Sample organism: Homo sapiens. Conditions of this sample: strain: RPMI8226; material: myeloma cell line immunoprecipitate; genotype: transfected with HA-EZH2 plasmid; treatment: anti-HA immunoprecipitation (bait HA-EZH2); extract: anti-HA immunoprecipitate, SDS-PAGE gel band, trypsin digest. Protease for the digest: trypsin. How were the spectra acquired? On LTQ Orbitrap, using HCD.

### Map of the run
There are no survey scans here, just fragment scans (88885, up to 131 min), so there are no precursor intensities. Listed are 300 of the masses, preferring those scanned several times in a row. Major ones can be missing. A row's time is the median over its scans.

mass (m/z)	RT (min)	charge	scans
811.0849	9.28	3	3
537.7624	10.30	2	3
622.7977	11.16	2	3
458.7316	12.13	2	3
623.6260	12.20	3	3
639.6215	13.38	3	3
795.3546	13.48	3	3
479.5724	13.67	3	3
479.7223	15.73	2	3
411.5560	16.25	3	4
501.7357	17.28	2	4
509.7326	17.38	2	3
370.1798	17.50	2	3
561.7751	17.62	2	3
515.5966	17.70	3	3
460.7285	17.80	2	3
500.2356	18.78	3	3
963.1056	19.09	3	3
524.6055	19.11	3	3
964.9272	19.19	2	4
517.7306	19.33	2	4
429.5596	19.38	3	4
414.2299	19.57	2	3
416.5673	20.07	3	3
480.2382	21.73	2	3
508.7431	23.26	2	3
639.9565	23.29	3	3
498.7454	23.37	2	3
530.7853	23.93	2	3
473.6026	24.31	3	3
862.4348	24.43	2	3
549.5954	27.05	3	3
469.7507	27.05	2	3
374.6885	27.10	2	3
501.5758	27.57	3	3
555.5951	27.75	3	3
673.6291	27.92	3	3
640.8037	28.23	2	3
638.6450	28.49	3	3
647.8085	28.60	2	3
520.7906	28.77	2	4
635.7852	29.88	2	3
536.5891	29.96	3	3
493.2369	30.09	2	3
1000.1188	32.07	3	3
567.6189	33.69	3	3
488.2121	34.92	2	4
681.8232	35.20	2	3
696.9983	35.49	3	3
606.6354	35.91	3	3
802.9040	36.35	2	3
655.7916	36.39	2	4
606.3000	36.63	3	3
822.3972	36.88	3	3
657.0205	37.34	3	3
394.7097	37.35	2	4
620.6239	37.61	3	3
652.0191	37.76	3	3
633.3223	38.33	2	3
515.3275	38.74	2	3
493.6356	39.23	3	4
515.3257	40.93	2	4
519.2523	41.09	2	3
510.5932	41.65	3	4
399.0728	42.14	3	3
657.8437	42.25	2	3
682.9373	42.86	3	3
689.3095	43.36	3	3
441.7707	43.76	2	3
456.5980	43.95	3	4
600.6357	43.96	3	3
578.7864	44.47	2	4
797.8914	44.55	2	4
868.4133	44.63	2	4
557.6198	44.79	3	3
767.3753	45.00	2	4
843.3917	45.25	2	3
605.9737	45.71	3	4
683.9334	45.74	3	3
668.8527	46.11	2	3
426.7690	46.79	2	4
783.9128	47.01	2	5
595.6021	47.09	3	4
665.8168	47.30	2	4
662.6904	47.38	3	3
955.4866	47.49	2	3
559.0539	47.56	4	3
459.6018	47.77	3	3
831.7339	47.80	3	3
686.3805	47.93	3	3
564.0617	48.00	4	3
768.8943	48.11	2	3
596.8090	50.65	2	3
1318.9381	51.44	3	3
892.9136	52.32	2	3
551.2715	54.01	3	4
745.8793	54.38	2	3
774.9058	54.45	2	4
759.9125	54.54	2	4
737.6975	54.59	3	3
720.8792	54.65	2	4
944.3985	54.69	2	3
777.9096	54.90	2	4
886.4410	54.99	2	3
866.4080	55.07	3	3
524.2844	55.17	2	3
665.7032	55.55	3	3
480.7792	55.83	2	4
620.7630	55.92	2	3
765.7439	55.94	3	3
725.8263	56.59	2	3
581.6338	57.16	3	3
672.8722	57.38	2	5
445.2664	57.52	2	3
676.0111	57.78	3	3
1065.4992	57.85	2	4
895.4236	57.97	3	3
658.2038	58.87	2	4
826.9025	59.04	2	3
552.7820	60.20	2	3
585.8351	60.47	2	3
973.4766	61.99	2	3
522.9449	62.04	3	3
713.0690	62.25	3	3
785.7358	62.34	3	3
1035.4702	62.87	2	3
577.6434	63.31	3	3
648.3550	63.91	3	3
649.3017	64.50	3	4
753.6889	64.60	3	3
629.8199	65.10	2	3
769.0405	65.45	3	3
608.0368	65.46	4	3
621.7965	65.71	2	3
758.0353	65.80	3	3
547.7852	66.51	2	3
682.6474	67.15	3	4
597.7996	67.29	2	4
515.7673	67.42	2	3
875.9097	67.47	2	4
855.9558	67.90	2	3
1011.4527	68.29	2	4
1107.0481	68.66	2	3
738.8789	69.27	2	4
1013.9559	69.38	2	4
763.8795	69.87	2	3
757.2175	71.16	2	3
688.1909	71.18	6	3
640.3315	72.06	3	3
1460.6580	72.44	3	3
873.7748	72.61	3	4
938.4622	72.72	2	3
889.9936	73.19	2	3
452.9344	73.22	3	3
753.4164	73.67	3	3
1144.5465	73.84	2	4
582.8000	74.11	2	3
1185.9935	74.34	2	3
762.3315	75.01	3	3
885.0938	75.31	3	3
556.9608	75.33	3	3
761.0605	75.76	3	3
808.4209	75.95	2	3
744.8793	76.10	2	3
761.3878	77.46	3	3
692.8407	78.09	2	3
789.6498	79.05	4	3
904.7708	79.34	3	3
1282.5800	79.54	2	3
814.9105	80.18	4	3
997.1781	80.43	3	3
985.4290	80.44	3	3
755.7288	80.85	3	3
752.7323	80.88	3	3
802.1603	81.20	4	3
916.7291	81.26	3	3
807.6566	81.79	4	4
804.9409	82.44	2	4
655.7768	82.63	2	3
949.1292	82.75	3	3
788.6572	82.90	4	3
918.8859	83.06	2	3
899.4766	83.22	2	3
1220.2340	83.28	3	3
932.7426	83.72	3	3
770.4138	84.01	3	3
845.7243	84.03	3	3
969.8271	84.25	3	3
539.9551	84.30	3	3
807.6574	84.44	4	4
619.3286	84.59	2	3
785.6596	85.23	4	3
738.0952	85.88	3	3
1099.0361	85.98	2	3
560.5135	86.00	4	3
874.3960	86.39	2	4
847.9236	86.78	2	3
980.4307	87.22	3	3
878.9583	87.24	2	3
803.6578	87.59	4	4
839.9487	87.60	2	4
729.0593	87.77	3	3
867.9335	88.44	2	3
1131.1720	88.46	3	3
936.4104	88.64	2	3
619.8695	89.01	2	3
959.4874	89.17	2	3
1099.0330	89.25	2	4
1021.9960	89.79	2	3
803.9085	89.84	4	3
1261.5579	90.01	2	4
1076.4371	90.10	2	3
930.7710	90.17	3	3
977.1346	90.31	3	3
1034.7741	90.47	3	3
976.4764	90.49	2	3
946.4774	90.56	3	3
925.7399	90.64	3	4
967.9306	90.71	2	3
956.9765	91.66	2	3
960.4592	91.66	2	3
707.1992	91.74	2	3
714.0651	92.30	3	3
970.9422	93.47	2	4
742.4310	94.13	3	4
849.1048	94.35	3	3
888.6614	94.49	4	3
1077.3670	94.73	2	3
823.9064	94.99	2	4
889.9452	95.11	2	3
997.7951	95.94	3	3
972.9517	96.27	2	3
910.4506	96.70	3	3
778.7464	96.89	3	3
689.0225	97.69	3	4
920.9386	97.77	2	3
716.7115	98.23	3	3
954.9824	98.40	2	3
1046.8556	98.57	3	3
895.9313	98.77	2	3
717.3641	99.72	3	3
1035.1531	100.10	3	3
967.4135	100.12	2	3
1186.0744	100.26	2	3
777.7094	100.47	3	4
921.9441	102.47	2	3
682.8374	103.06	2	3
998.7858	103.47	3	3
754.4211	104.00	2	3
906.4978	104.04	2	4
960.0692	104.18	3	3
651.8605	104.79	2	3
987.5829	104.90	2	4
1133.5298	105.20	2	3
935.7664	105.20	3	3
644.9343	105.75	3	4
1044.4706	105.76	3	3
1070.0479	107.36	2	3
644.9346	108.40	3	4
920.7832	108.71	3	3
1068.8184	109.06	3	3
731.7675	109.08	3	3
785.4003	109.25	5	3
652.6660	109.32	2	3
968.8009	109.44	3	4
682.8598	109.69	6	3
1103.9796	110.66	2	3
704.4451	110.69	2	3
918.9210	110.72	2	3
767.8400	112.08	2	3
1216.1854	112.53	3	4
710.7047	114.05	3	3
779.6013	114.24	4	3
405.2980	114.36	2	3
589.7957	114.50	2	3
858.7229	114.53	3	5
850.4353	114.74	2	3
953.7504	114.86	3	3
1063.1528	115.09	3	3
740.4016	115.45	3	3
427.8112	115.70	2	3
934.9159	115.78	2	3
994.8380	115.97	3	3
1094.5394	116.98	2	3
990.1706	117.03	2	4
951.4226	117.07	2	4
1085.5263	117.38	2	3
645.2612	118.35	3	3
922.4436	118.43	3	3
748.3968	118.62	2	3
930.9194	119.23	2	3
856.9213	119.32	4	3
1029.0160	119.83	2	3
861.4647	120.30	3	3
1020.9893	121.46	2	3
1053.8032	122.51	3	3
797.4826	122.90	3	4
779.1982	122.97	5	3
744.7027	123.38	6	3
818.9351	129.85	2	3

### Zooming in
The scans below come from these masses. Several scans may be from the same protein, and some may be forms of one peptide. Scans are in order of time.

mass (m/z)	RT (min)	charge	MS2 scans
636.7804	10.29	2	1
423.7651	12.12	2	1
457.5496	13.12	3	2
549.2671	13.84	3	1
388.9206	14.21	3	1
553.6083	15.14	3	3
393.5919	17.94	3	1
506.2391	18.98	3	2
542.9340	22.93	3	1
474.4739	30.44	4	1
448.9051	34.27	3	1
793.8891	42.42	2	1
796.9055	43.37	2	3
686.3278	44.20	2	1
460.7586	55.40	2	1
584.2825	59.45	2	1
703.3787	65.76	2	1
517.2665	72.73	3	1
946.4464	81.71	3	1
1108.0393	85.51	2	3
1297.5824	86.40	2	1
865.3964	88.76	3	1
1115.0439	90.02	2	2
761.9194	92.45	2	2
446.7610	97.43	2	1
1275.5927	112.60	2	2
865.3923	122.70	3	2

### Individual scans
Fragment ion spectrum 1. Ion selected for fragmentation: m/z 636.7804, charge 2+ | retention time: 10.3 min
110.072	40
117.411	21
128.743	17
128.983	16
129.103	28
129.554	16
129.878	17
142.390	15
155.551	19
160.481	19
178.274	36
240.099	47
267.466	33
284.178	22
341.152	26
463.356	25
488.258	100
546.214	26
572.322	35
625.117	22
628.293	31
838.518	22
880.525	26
Labelled peaks:
y4 488.258
b2 240.099
y1-H2O 129.103
b3 341.152
Ranked matches: {"[-17.0265]-QQTTDNNPPM[+15.9949]K": "90%"}

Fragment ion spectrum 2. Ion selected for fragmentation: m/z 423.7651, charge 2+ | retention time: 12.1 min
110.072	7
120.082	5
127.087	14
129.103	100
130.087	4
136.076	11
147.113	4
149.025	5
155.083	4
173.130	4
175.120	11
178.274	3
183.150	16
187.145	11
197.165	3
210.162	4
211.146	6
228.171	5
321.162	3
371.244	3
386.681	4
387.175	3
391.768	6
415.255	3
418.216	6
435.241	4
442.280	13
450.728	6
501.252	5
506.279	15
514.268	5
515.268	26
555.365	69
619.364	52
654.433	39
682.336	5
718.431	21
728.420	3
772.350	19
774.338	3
Labelled peaks:
y5-CH4SO 555.365
y5 619.364
y6-CH4SO 654.433
y6 718.431
y4 506.279
y4-CH4SO 442.280
y1 175.120
b2-NH3 211.146
y3-NH3 418.216
prec-CH4SO++ 391.768
b2 228.171
y3 435.241
b2-H2O 210.162
y3-CH4SO 371.244
prec-NH3++ 415.255
Ranked matches: {"KVLAIM[+15.9949]R": "99%"}

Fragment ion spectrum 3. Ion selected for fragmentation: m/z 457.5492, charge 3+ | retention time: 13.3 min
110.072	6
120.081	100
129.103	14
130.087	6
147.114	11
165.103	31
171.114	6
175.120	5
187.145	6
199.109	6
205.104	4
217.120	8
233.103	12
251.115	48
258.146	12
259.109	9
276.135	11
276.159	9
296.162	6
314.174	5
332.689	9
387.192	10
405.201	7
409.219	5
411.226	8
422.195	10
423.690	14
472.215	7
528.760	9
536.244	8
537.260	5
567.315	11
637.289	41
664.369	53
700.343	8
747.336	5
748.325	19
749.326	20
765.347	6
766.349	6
Labelled peaks:
y7++ 422.195
y9++ 536.244
b2 199.109
imm H 110.072
a2 171.114
y1 175.120
Ranked matches: {"TPTLDPDTM[+15.9949]HAR": "55%"}

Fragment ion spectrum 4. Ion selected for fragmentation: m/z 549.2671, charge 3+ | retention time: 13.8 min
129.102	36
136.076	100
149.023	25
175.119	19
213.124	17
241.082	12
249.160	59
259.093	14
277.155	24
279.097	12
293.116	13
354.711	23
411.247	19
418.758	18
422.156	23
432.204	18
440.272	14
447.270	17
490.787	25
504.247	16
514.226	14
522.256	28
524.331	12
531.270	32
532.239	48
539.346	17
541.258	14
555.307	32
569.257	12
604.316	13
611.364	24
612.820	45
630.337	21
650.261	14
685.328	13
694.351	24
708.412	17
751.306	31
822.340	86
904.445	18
Labelled peaks:
imm Y 136.076
y11++ 612.820
y1-H2O 129.102
y10++ 555.307
y9++ 490.787
y12++ 694.351
b3 422.156
y7++ 418.758
y8++ 447.270
y4 539.346
b2 259.093
y3 440.272
b2-H2O 241.082
Ranked matches: {"Q[+0.9840]EYDESGPSIVHRK": "98%"}

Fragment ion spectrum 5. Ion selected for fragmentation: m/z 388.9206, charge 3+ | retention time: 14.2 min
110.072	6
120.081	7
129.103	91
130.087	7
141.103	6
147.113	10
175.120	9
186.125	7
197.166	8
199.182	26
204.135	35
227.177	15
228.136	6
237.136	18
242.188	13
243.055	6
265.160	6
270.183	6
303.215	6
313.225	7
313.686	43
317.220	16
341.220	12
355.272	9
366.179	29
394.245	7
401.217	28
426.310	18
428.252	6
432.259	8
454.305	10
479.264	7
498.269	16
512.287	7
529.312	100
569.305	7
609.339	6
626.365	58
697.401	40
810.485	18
Labelled peaks:
y4 529.312
y1-H2O 129.103
y5 626.365
y5++ 313.686
y6 697.401
internal-II-CO 199.182
y7 810.485
internal-KIIA 426.310
internal-II 227.177
b2 242.188
y1 147.113
b3 355.272
y3 432.259
y1-NH3 130.087
y4-NH3 512.287
y2 303.215
y5-NH3 609.339
y4++ 265.160
Ranked matches: {"IKIIAPPERK": "99%"}

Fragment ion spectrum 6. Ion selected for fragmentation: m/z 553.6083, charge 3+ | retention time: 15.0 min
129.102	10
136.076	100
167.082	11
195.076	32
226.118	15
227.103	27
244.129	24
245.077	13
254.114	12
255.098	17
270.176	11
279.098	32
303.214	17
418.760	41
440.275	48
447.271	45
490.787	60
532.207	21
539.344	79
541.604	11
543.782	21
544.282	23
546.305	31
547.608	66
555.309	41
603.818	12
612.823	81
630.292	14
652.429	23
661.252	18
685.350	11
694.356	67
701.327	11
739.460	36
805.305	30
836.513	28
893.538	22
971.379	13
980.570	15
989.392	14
Compared with scan 4, the neutral mass is about 13.02 Da heavier. The peaks in common include scan 4's y3, y4, y7++, y8++, y9++, y10++, y11++ and y12++.
Labelled peaks:
imm Y 136.076
y11++ 612.823
y4 539.344
y12++ 694.356
prec-H2O+++ 547.608
y9++ 490.787
y3 440.275
y8++ 447.271
y10++ 555.309
y7++ 418.760
y6 739.460
internal-YD 279.098
y10-H2O++ 546.305
b7-H2O 805.305
y7 836.513
a2 244.129
y5 652.429
y8 893.538
b4-H2O 532.207
b5-H2O 661.252
b2-NH3 255.098
y2 303.214
y9 980.570
b9-H2O 989.392
internal-DE 245.077
y11-H2O++ 603.818
b2-H2O 254.114
y12-H2O++ 685.350
y4++ 270.176
y1-H2O 129.102
Ranked matches: {"QE[+14.0157]YDESGPSIVHRK": "90%"}

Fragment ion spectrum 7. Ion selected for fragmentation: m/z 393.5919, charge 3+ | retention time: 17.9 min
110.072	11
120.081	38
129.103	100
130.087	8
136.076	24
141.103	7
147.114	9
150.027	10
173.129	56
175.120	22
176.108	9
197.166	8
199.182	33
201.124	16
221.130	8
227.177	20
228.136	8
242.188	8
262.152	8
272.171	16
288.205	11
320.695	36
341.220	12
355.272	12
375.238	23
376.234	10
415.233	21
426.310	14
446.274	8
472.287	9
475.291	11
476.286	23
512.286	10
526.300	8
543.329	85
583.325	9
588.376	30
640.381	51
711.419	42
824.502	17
Against scan 5, the neutral mass is about 14.01 Da heavier. The peaks in common include that scan's b2, b3 and y1. Shifted by that mass, divided by the ion's charge: that scan's y3 to 446.274, y4 to 543.329, y4++ to 272.171, y5 to 640.381, y5++ to 320.695.
Labelled peaks:
y1-H2O 129.103
y4 543.329
y5 640.381
y6 711.419
y5++ 320.695
y7 824.502
y4++ 272.171
internal-KIIA 426.310
b3 355.272
y1 147.114
b2 242.188
y4-NH3 526.300
y3 446.274
y1-NH3 130.087
Ranked matches: {"IKIIAPPE[+14.0157]RK": "55%", "IKIIAPPER[+14.0157]K": "35%"}
Same sequence; the site is what is uncertain.

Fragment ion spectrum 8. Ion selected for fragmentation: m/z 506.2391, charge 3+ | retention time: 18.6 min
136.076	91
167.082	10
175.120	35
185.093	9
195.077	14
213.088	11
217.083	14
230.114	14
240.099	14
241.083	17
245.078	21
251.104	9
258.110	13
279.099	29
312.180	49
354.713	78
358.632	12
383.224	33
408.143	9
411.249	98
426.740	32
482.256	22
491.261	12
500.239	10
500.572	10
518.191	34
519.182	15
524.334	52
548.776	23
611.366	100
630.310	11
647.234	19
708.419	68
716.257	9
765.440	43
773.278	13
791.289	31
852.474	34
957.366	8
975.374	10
Labelled peaks:
y5 611.366
y3 411.249
imm Y 136.076
y6++ 354.713
y6 708.419
y4 524.334
y2 312.180
y7 765.440
y1 175.120
b4-H2O 518.191
y8 852.474
y7++ 383.224
y8++ 426.740
b7-H2O 791.289
internal-YD 279.099
y10++ 548.776
y9-H2O++ 482.256
internal-DE 245.078
b5-H2O 647.234
b2-NH3 241.083
a2 230.114
b2-H2O 240.099
internal-ES 217.083
b2 258.110
y9++ 491.261
y11++ 630.310
prec-H2O+++ isotope 500.572
prec-H2O+++ 500.239
internal-PS-H2O 167.082
b9-H2O 975.374
internal-EYD 408.143
internal-PS 185.093
internal-YD-CO 251.104
Ranked matches: {"QEYDESGPSIVHR": "99%"}

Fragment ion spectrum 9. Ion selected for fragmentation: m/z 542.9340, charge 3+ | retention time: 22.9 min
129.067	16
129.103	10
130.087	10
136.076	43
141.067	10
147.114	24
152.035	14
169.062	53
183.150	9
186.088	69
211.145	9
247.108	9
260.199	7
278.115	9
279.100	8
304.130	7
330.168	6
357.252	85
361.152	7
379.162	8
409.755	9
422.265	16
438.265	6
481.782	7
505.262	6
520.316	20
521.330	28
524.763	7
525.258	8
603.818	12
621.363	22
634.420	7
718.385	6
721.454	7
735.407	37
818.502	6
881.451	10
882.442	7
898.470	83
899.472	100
Labelled peaks: none
Ranked matches: no reliable match

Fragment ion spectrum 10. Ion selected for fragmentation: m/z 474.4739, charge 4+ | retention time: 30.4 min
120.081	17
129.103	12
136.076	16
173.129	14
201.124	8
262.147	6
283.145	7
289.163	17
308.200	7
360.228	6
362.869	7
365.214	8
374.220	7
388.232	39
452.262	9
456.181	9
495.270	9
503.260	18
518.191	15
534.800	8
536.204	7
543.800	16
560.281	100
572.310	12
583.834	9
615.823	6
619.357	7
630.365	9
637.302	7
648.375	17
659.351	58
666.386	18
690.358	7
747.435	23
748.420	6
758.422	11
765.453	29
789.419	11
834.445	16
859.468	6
Against scan 8, this peptide measures about 378.17 Da heavier. Moved by the same mass, divided by the ion's charge: that scan's y2 to 690.358 (y5 here), y3 to 789.419 (y6 here), y6++ to 543.800 (y9++ here), y7++ to 572.310 (y10++ here), y8++ to 615.823 (y11++ here).
Labelled peaks:
imm F 120.081
imm Y 136.076
y9++ 543.800
b4-H2O 518.191
y10++ 572.310
y6 789.419
y8++ 495.270
y9-H2O++ 534.800
y5 690.358
b4 536.204
y9+++ 362.869
y11++ 615.823
Ranked matches: {"QEYDESGPSIVHRKCF": "90%"}

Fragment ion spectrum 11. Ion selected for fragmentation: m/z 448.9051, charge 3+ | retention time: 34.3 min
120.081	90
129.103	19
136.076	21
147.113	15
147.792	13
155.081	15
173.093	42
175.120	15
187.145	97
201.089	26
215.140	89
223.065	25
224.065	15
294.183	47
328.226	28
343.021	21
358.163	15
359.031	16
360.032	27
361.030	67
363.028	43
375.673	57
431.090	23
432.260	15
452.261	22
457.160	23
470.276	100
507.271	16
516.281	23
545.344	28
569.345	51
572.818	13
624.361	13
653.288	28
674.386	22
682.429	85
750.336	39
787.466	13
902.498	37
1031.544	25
Labelled peaks:
a2 173.093
y7 902.498
y4 545.344
b2 201.089
y8 1031.544
y8++ 516.281
y5 674.386
y8-H2O++ 507.271
y1 175.120
y3 432.260
y9++ 572.818
y6 787.466
Ranked matches: {"AEIEDLELKER": "99%"}
Probable second peptide in the scan: TLLVPTPR (2+), giving b2 215.140, b3 328.226, y4 470.276, y5 569.345, y6 682.429

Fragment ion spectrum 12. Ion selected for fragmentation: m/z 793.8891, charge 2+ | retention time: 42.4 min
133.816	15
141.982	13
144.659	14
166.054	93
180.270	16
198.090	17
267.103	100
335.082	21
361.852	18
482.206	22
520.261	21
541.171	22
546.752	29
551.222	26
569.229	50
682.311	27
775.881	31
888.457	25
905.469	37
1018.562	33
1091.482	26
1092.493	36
Labelled peaks:
y2 267.103
y1 166.054
y6 569.229
b8 905.469
b9 1018.562
y7 682.311
y6-H2O 551.222
b8-NH3 888.457
Ranked matches: {"KDLYANTVLSGGTTM[+15.9949]": "85%"}

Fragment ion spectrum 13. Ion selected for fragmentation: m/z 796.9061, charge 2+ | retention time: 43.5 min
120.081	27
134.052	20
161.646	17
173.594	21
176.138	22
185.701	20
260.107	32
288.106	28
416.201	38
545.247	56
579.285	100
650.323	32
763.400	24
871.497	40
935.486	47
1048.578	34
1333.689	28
Labelled peaks:
y5 579.285
b4 545.247
y9 935.486
y9-CH4SO 871.497
b3 416.201
y10 1048.578
a2 260.107
y6 650.323
b2 288.106
y7 763.400
Ranked matches: {"[+27.9949]-MQKEITALAPSTM[+15.9949]K": "80%", "MQK[+27.9949]EITALAPSTM[+15.9949]K": "10%"}
Same sequence; the site is what is uncertain.

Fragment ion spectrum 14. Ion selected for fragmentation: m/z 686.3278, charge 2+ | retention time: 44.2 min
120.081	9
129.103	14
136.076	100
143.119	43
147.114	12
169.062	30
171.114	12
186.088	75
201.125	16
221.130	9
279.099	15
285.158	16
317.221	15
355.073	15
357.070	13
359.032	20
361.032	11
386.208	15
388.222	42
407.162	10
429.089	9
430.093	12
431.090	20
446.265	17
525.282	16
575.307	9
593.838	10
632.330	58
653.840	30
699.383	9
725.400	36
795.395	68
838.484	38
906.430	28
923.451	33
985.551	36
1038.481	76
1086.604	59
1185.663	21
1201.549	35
Labelled peaks:
imm Y 136.076
y9 1038.481
y7 795.395
y6 632.330
a2 143.119
y10 1201.549
y8 923.451
y8-NH3 906.430
y4 446.265
internal-YD 279.099
y3 317.221
y1-H2O 129.103
y1 147.114
b2 171.114
internal-YDQ 407.162
y5 575.307
Ranked matches: {"GLYDQYGEEGLK": "99%"}

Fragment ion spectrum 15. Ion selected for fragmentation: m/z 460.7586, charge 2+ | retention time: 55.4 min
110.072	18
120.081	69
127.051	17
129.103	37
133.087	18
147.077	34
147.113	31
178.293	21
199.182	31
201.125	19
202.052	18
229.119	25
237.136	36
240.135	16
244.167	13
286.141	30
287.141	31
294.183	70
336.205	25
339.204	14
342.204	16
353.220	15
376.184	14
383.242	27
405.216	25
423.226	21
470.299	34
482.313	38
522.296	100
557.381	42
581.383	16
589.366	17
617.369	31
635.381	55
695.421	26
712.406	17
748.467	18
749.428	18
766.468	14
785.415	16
Labelled peaks:
y4 522.296
y2 294.183
imm F 120.081
y5 635.381
y1-H2O 129.103
y1 147.113
y5-H2O 617.369
b3 286.141
y3-H2O 405.216
y3 423.226
y6 748.467
internal-DLI 342.204
Ranked matches: {"GDLIVEFK": "99%"}
Probable second peptide in the scan: KLDLFANVVHVK (3+), giving y3 383.242, b4 470.299, y4 482.313, y5 581.383, y6 695.421

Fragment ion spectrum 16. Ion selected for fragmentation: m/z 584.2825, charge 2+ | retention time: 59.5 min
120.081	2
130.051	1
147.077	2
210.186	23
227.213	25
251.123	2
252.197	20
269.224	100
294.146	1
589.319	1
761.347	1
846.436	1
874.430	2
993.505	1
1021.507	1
Labelled peaks:
y1 147.077
b7 874.430
imm F 120.081
b6 761.347
a8 993.505
y1-NH3 130.051
b8 1021.507
y2 294.146
a7 846.436
Ranked matches: {"FRC[+57.0215]PEALFQ": "45%", "FRC[+57.0215]PEAIFQ": "45%"}
The sequence fits with Ile and with Leu.

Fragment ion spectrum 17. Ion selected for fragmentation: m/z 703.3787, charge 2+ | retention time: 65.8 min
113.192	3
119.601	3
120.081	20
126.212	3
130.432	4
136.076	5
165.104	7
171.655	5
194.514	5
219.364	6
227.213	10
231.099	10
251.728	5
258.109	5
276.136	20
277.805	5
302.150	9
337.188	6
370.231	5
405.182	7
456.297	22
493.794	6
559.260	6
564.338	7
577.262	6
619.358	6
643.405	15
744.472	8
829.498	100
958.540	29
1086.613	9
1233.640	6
Labelled peaks:
y7 829.498
y8 958.540
y4 456.297
imm F 120.081
internal-FQ 276.136
b3-H2O 302.150
y9 1086.613
internal-FQE 405.182
b5-H2O 559.260
b5 577.262
y5 619.358
imm Y 136.076
internal-QE 258.109
Ranked matches: {"ATFQEPLYPALR": "99%"}

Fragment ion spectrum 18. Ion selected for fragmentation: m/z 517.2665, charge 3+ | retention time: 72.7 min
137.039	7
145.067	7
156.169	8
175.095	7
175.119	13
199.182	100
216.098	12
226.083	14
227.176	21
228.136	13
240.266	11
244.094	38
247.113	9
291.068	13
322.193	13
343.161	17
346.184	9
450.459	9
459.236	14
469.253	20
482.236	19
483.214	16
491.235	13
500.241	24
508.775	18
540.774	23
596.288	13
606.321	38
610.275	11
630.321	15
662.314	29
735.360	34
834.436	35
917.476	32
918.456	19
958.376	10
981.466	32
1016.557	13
Labelled peaks:
a2 199.182
internal-NE 244.094
y4 606.321
y6 834.436
y5 735.360
y7 981.466
y10++ 662.314
y8++ 540.774
b2 227.176
y3 469.253
y7-H2O++ 482.236
y8-CH4SO++ 508.775
internal-NEV 343.161
y7-CH4SO++ 459.236
internal-NE-H2O 226.083
y7++ 491.235
y9-H2O++ 596.288
y1 175.119
y2 322.193
internal-LN 228.136
internal-NE-CO 216.098
internal-VM[+15.9949]V 346.184
internal-VM[+15.9949] 247.113
Ranked matches: {"LLNEVM[+15.9949]VEHFFR": "99%"}

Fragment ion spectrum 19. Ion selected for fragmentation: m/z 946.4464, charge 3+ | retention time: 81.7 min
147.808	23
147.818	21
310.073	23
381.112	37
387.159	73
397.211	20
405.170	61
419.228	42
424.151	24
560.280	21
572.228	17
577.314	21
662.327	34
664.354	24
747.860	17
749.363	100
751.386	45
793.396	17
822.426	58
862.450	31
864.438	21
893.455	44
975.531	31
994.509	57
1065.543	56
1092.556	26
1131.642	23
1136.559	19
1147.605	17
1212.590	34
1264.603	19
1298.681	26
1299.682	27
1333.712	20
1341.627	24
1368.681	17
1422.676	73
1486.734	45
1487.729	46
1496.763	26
Labelled peaks:
y8 822.426
y10 994.509
y11 1065.543
y7 751.386
y9 893.455
y12 1212.590
b9 1092.556
y6 664.354
y13 1341.627
b7 864.438
y5 577.314
b6 793.396
b11 1368.681
Ranked matches: {"EKLC[+57.0215]YVALDFEQEM[+15.9949]ATAASSSSLE[+14.0157]K": "85%"}

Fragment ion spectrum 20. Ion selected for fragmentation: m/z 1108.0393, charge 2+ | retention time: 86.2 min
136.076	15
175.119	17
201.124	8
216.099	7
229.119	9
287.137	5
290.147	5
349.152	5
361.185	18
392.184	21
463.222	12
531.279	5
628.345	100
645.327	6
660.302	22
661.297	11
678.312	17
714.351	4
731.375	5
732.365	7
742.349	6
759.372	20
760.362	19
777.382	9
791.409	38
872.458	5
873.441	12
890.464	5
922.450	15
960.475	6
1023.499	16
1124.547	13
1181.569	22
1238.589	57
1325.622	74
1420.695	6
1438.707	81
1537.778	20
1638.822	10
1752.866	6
Labelled peaks:
y6 628.345
y14 1438.707
y13 1325.622
y12 1238.589
y7 791.409
b6-H2O 660.302
y11 1181.569
b3 392.184
b7-H2O 759.372
y15 1537.778
b7-NH3 760.362
y3 361.185
b6 678.312
y1 175.119
y9 1023.499
imm Y 136.076
y8 922.450
y10 1124.547
b8-NH3 873.441
b4 463.222
y16 1638.822
b2 229.119
b7 777.382
a2 201.124
internal-NT 216.099
b9-NH3 960.475
y14-H2O 1420.695
y17 1752.866
b8-H2O 872.458
internal-ANT 287.137
internal-YAN 349.152
b8 890.464
y2 290.147
Ranked matches: {"DLYANTVLSGGTTMYPGIADR": "99%"}

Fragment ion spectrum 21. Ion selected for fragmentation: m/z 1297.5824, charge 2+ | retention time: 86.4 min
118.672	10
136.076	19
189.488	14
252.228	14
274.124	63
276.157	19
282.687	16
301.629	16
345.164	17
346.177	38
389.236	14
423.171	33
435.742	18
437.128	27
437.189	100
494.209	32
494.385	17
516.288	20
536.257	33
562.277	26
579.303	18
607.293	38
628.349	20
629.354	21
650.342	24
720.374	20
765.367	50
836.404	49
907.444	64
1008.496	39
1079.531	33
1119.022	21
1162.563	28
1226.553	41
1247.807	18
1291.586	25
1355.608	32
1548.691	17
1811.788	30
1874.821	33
Labelled peaks:
b3 437.189
y9 907.444
b2 274.124
y7 765.367
y8 836.404
y12 1226.553
y10 1008.496
b5 607.293
y17 1874.821
internal-C[+57.0215]YV 423.171
b4 536.257
y11 1079.531
y13 1355.608
internal-C[+57.0215]YVA 494.209
b16-H2O 1811.788
y12-CH4SO 1162.563
y6 650.342
b6 720.374
imm Y 136.076
y2 276.157
a5 579.303
y3 389.236
Ranked matches: {"LC[+57.0215]YVALDFEQEM[+15.9949]ATAAS[+27.9949]SSSLEK": "80%"}

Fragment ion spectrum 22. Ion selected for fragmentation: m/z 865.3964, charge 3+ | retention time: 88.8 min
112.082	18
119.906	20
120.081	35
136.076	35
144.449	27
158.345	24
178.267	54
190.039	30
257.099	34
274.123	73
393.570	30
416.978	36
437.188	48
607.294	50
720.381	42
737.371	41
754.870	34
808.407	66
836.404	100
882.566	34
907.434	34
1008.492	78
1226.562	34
Labelled peaks: none
Ranked matches: no reliable match

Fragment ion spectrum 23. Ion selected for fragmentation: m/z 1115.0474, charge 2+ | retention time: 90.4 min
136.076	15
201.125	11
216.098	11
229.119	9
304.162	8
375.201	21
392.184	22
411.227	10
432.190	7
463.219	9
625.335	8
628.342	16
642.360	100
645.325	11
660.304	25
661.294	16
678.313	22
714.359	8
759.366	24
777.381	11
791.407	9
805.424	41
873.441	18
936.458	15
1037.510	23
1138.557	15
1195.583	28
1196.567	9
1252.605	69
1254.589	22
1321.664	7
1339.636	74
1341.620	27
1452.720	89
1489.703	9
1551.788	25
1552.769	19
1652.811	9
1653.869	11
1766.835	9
Labelled peaks: none
Ranked matches: none found

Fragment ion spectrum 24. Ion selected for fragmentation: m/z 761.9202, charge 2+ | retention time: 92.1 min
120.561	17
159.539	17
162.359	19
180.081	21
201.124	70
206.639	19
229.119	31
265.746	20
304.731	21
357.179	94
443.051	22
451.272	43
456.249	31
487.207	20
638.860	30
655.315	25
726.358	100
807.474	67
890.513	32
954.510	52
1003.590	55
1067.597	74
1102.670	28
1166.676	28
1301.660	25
Labelled peaks:
b3 357.179
y9 1067.597
a2 201.124
y7 807.474
y8 954.510
y3 451.272
y8-CH4SO 890.513
b4 456.249
b2 229.119
y11-H2O++ 638.860
y10-CH4SO 1102.670
y10 1166.676
Ranked matches: {"DIQVLM[+15.9949]GSLVYLR": "99%"}

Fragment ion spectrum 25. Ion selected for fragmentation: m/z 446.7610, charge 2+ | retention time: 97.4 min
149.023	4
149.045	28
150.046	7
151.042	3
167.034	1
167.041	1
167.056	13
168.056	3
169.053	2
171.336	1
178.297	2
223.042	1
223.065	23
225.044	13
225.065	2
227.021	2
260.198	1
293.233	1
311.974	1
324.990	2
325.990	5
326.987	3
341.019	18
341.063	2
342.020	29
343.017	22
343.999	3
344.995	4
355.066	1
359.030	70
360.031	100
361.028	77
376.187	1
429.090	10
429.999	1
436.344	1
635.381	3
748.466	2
Labelled peaks:
y5 635.381
y6 748.466
y2 260.198
Ranked matches: {"GSLLDFLK": "55%"}

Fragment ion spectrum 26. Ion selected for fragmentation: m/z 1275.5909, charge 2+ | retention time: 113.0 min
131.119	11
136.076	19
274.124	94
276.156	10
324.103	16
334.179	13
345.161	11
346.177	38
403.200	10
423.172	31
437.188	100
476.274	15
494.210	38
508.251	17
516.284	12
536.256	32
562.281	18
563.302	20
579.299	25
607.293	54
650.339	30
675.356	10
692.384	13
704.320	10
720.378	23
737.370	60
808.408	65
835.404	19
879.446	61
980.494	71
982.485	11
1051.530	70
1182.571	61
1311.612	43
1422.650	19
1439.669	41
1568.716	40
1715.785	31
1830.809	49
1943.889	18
Labelled peaks:
b3 437.188
b2 274.124
y10 980.494
y11 1051.530
y8 808.408
y9 879.446
y12 1182.571
y7 737.370
b5 607.293
y17 1830.809
y13 1311.612
y14 1439.669
y15 1568.716
internal-C[+57.0215]YVA 494.210
b4 536.256
internal-C[+57.0215]YV 423.172
y16 1715.785
y6 650.339
a5 579.299
b6 720.378
y5 563.302
b7 835.404
y14-NH3 1422.650
imm Y 136.076
y18 1943.889
internal-C[+57.0215]Y 324.103
y4 476.274
internal-YVA 334.179
a6 692.384
y2 276.156
Ranked matches: {"LC[+57.0215]YVALDFEQEMATAASSSSLEK": "99%"}

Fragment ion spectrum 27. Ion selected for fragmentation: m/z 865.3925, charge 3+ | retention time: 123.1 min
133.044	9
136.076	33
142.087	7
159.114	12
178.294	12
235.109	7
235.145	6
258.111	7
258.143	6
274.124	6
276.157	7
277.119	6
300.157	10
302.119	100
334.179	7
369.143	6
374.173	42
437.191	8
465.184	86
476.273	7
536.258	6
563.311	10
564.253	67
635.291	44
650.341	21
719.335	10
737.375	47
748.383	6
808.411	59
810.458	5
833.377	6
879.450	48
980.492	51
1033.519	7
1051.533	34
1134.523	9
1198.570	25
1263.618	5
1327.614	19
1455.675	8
Compared with scan 26, the neutral mass is about 43.99 Da heavier. Shared peaks include that scan's y4, y5, y6, y7, y8, y9, y10 and y11.
Labelled peaks:
b2 302.119
b3 465.184
b4 564.253
y8 808.411
y10 980.492
y9 879.450
y7 737.375
b5 635.291
y11 1051.533
imm Y 136.076
y12 1198.570
y6 650.341
y13 1327.614
y5 563.311
y14-H2O++ 719.335
internal-ALD 300.157
imm C(cam) 133.044
y14 1455.675
a3 437.191
y4 476.273
y11-H2O 1033.519
internal-EQ 258.111
b1 142.087
internal-YVA 334.179
y2 276.157
internal-FE 277.119
a4 536.258
y2-H2O 258.143
a2 274.124
b6 748.383
y13-CH4SO 1263.618
Ranked matches: {"[+27.9949]-LC[+57.0215]YVALDFEQEM[+15.9949]ATAASSSSLEK": "90%"}

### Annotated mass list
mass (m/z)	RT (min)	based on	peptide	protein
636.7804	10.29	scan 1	[-17.0265]-QQTTDNNPPM[+15.9949]K	RMND5A
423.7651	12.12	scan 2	KVLAIM[+15.9949]R	ZC3HAV1
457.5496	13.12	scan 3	TPTLDPDTM[+15.9949]HAR (uncertain)	TRIM14, if the peptide is right
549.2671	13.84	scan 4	Q[+0.9840]EYDESGPSIVHRK	ACTB (or a close relative)
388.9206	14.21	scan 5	IKIIAPPERK	ACTB (or a close relative)
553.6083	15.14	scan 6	QE[+14.0157]YDESGPSIVHRK	ACTB (or a close relative)
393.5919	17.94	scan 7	IKIIAPPE[+14.0157]RK (site uncertain)	ACTB (or a close relative)
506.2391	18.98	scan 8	QEYDESGPSIVHR	ACTB (or a close relative)
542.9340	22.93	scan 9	no label	-
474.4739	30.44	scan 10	QEYDESGPSIVHRKCF	ACTB (or a close relative)
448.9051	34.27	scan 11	AEIEDLELKER	E2F5
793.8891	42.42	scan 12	KDLYANTVLSGGTTM[+15.9949]	ACTB (or a close relative)
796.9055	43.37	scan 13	[+27.9949]-MQKEITALAPSTM[+15.9949]K (site uncertain)	ACTB (or a close relative)
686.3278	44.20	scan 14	GLYDQYGEEGLK	DNAJB5
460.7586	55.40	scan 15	GDLIVEFK	DNAJB5
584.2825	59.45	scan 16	FRC[+57.0215]PEALFQ (I or L uncertain)	ACTB (or a close relative)
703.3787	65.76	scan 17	ATFQEPLYPALR	TRIM14
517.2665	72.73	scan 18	LLNEVM[+15.9949]VEHFFR	RMND5A
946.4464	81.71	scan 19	EKLC[+57.0215]YVALDFEQEM[+15.9949]ATAASSSSLE[+14.0157]K	ACTB (or a close relative)
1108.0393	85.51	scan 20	DLYANTVLSGGTTMYPGIADR	ACTB (or a close relative)
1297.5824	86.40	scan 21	LC[+57.0215]YVALDFEQEM[+15.9949]ATAAS[+27.9949]SSSLEK (uncertain)	ACTB (or a close relative), if the peptide is right
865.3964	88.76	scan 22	no label	-
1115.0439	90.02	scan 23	no label	-
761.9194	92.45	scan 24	DIQVLM[+15.9949]GSLVYLR	RMND5A
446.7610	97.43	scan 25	GSLLDFLK (uncertain)	LYN (or a close relative), if the peptide is right
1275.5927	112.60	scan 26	LC[+57.0215]YVALDFEQEMATAASSSSLEK	ACTB (or a close relative)
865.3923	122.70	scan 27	[+27.9949]-LC[+57.0215]YVALDFEQEM[+15.9949]ATAASSSSLEK	ACTB (or a close relative)

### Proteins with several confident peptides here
- Scans 1, 18 and 24: 3 peptides of E3 ubiquitin-protein transferase RMND5A (RMND5A, Q9H871). These scans cover residues 117-128, 230-242 and 341-351 of its 391 residues.
- Scans 4, 5, 6, 7, 8, 10, 12, 13, 16, 19, 20, 26 and 27: 10 peptides of Actin, cytoplasmic 1 (ACTB, P60709). These scans cover residues 214-238, 255-263, 291-336 and 360-375 of its 375 residues. Each could also come from a close relative. Scan 21 may belong here too.
- Scans 14 and 15: 2 peptides of DnaJ homolog subfamily B member 5 (DNAJB5, O75953). These scans cover residues 62-73 and 319-326 of its 348 residues.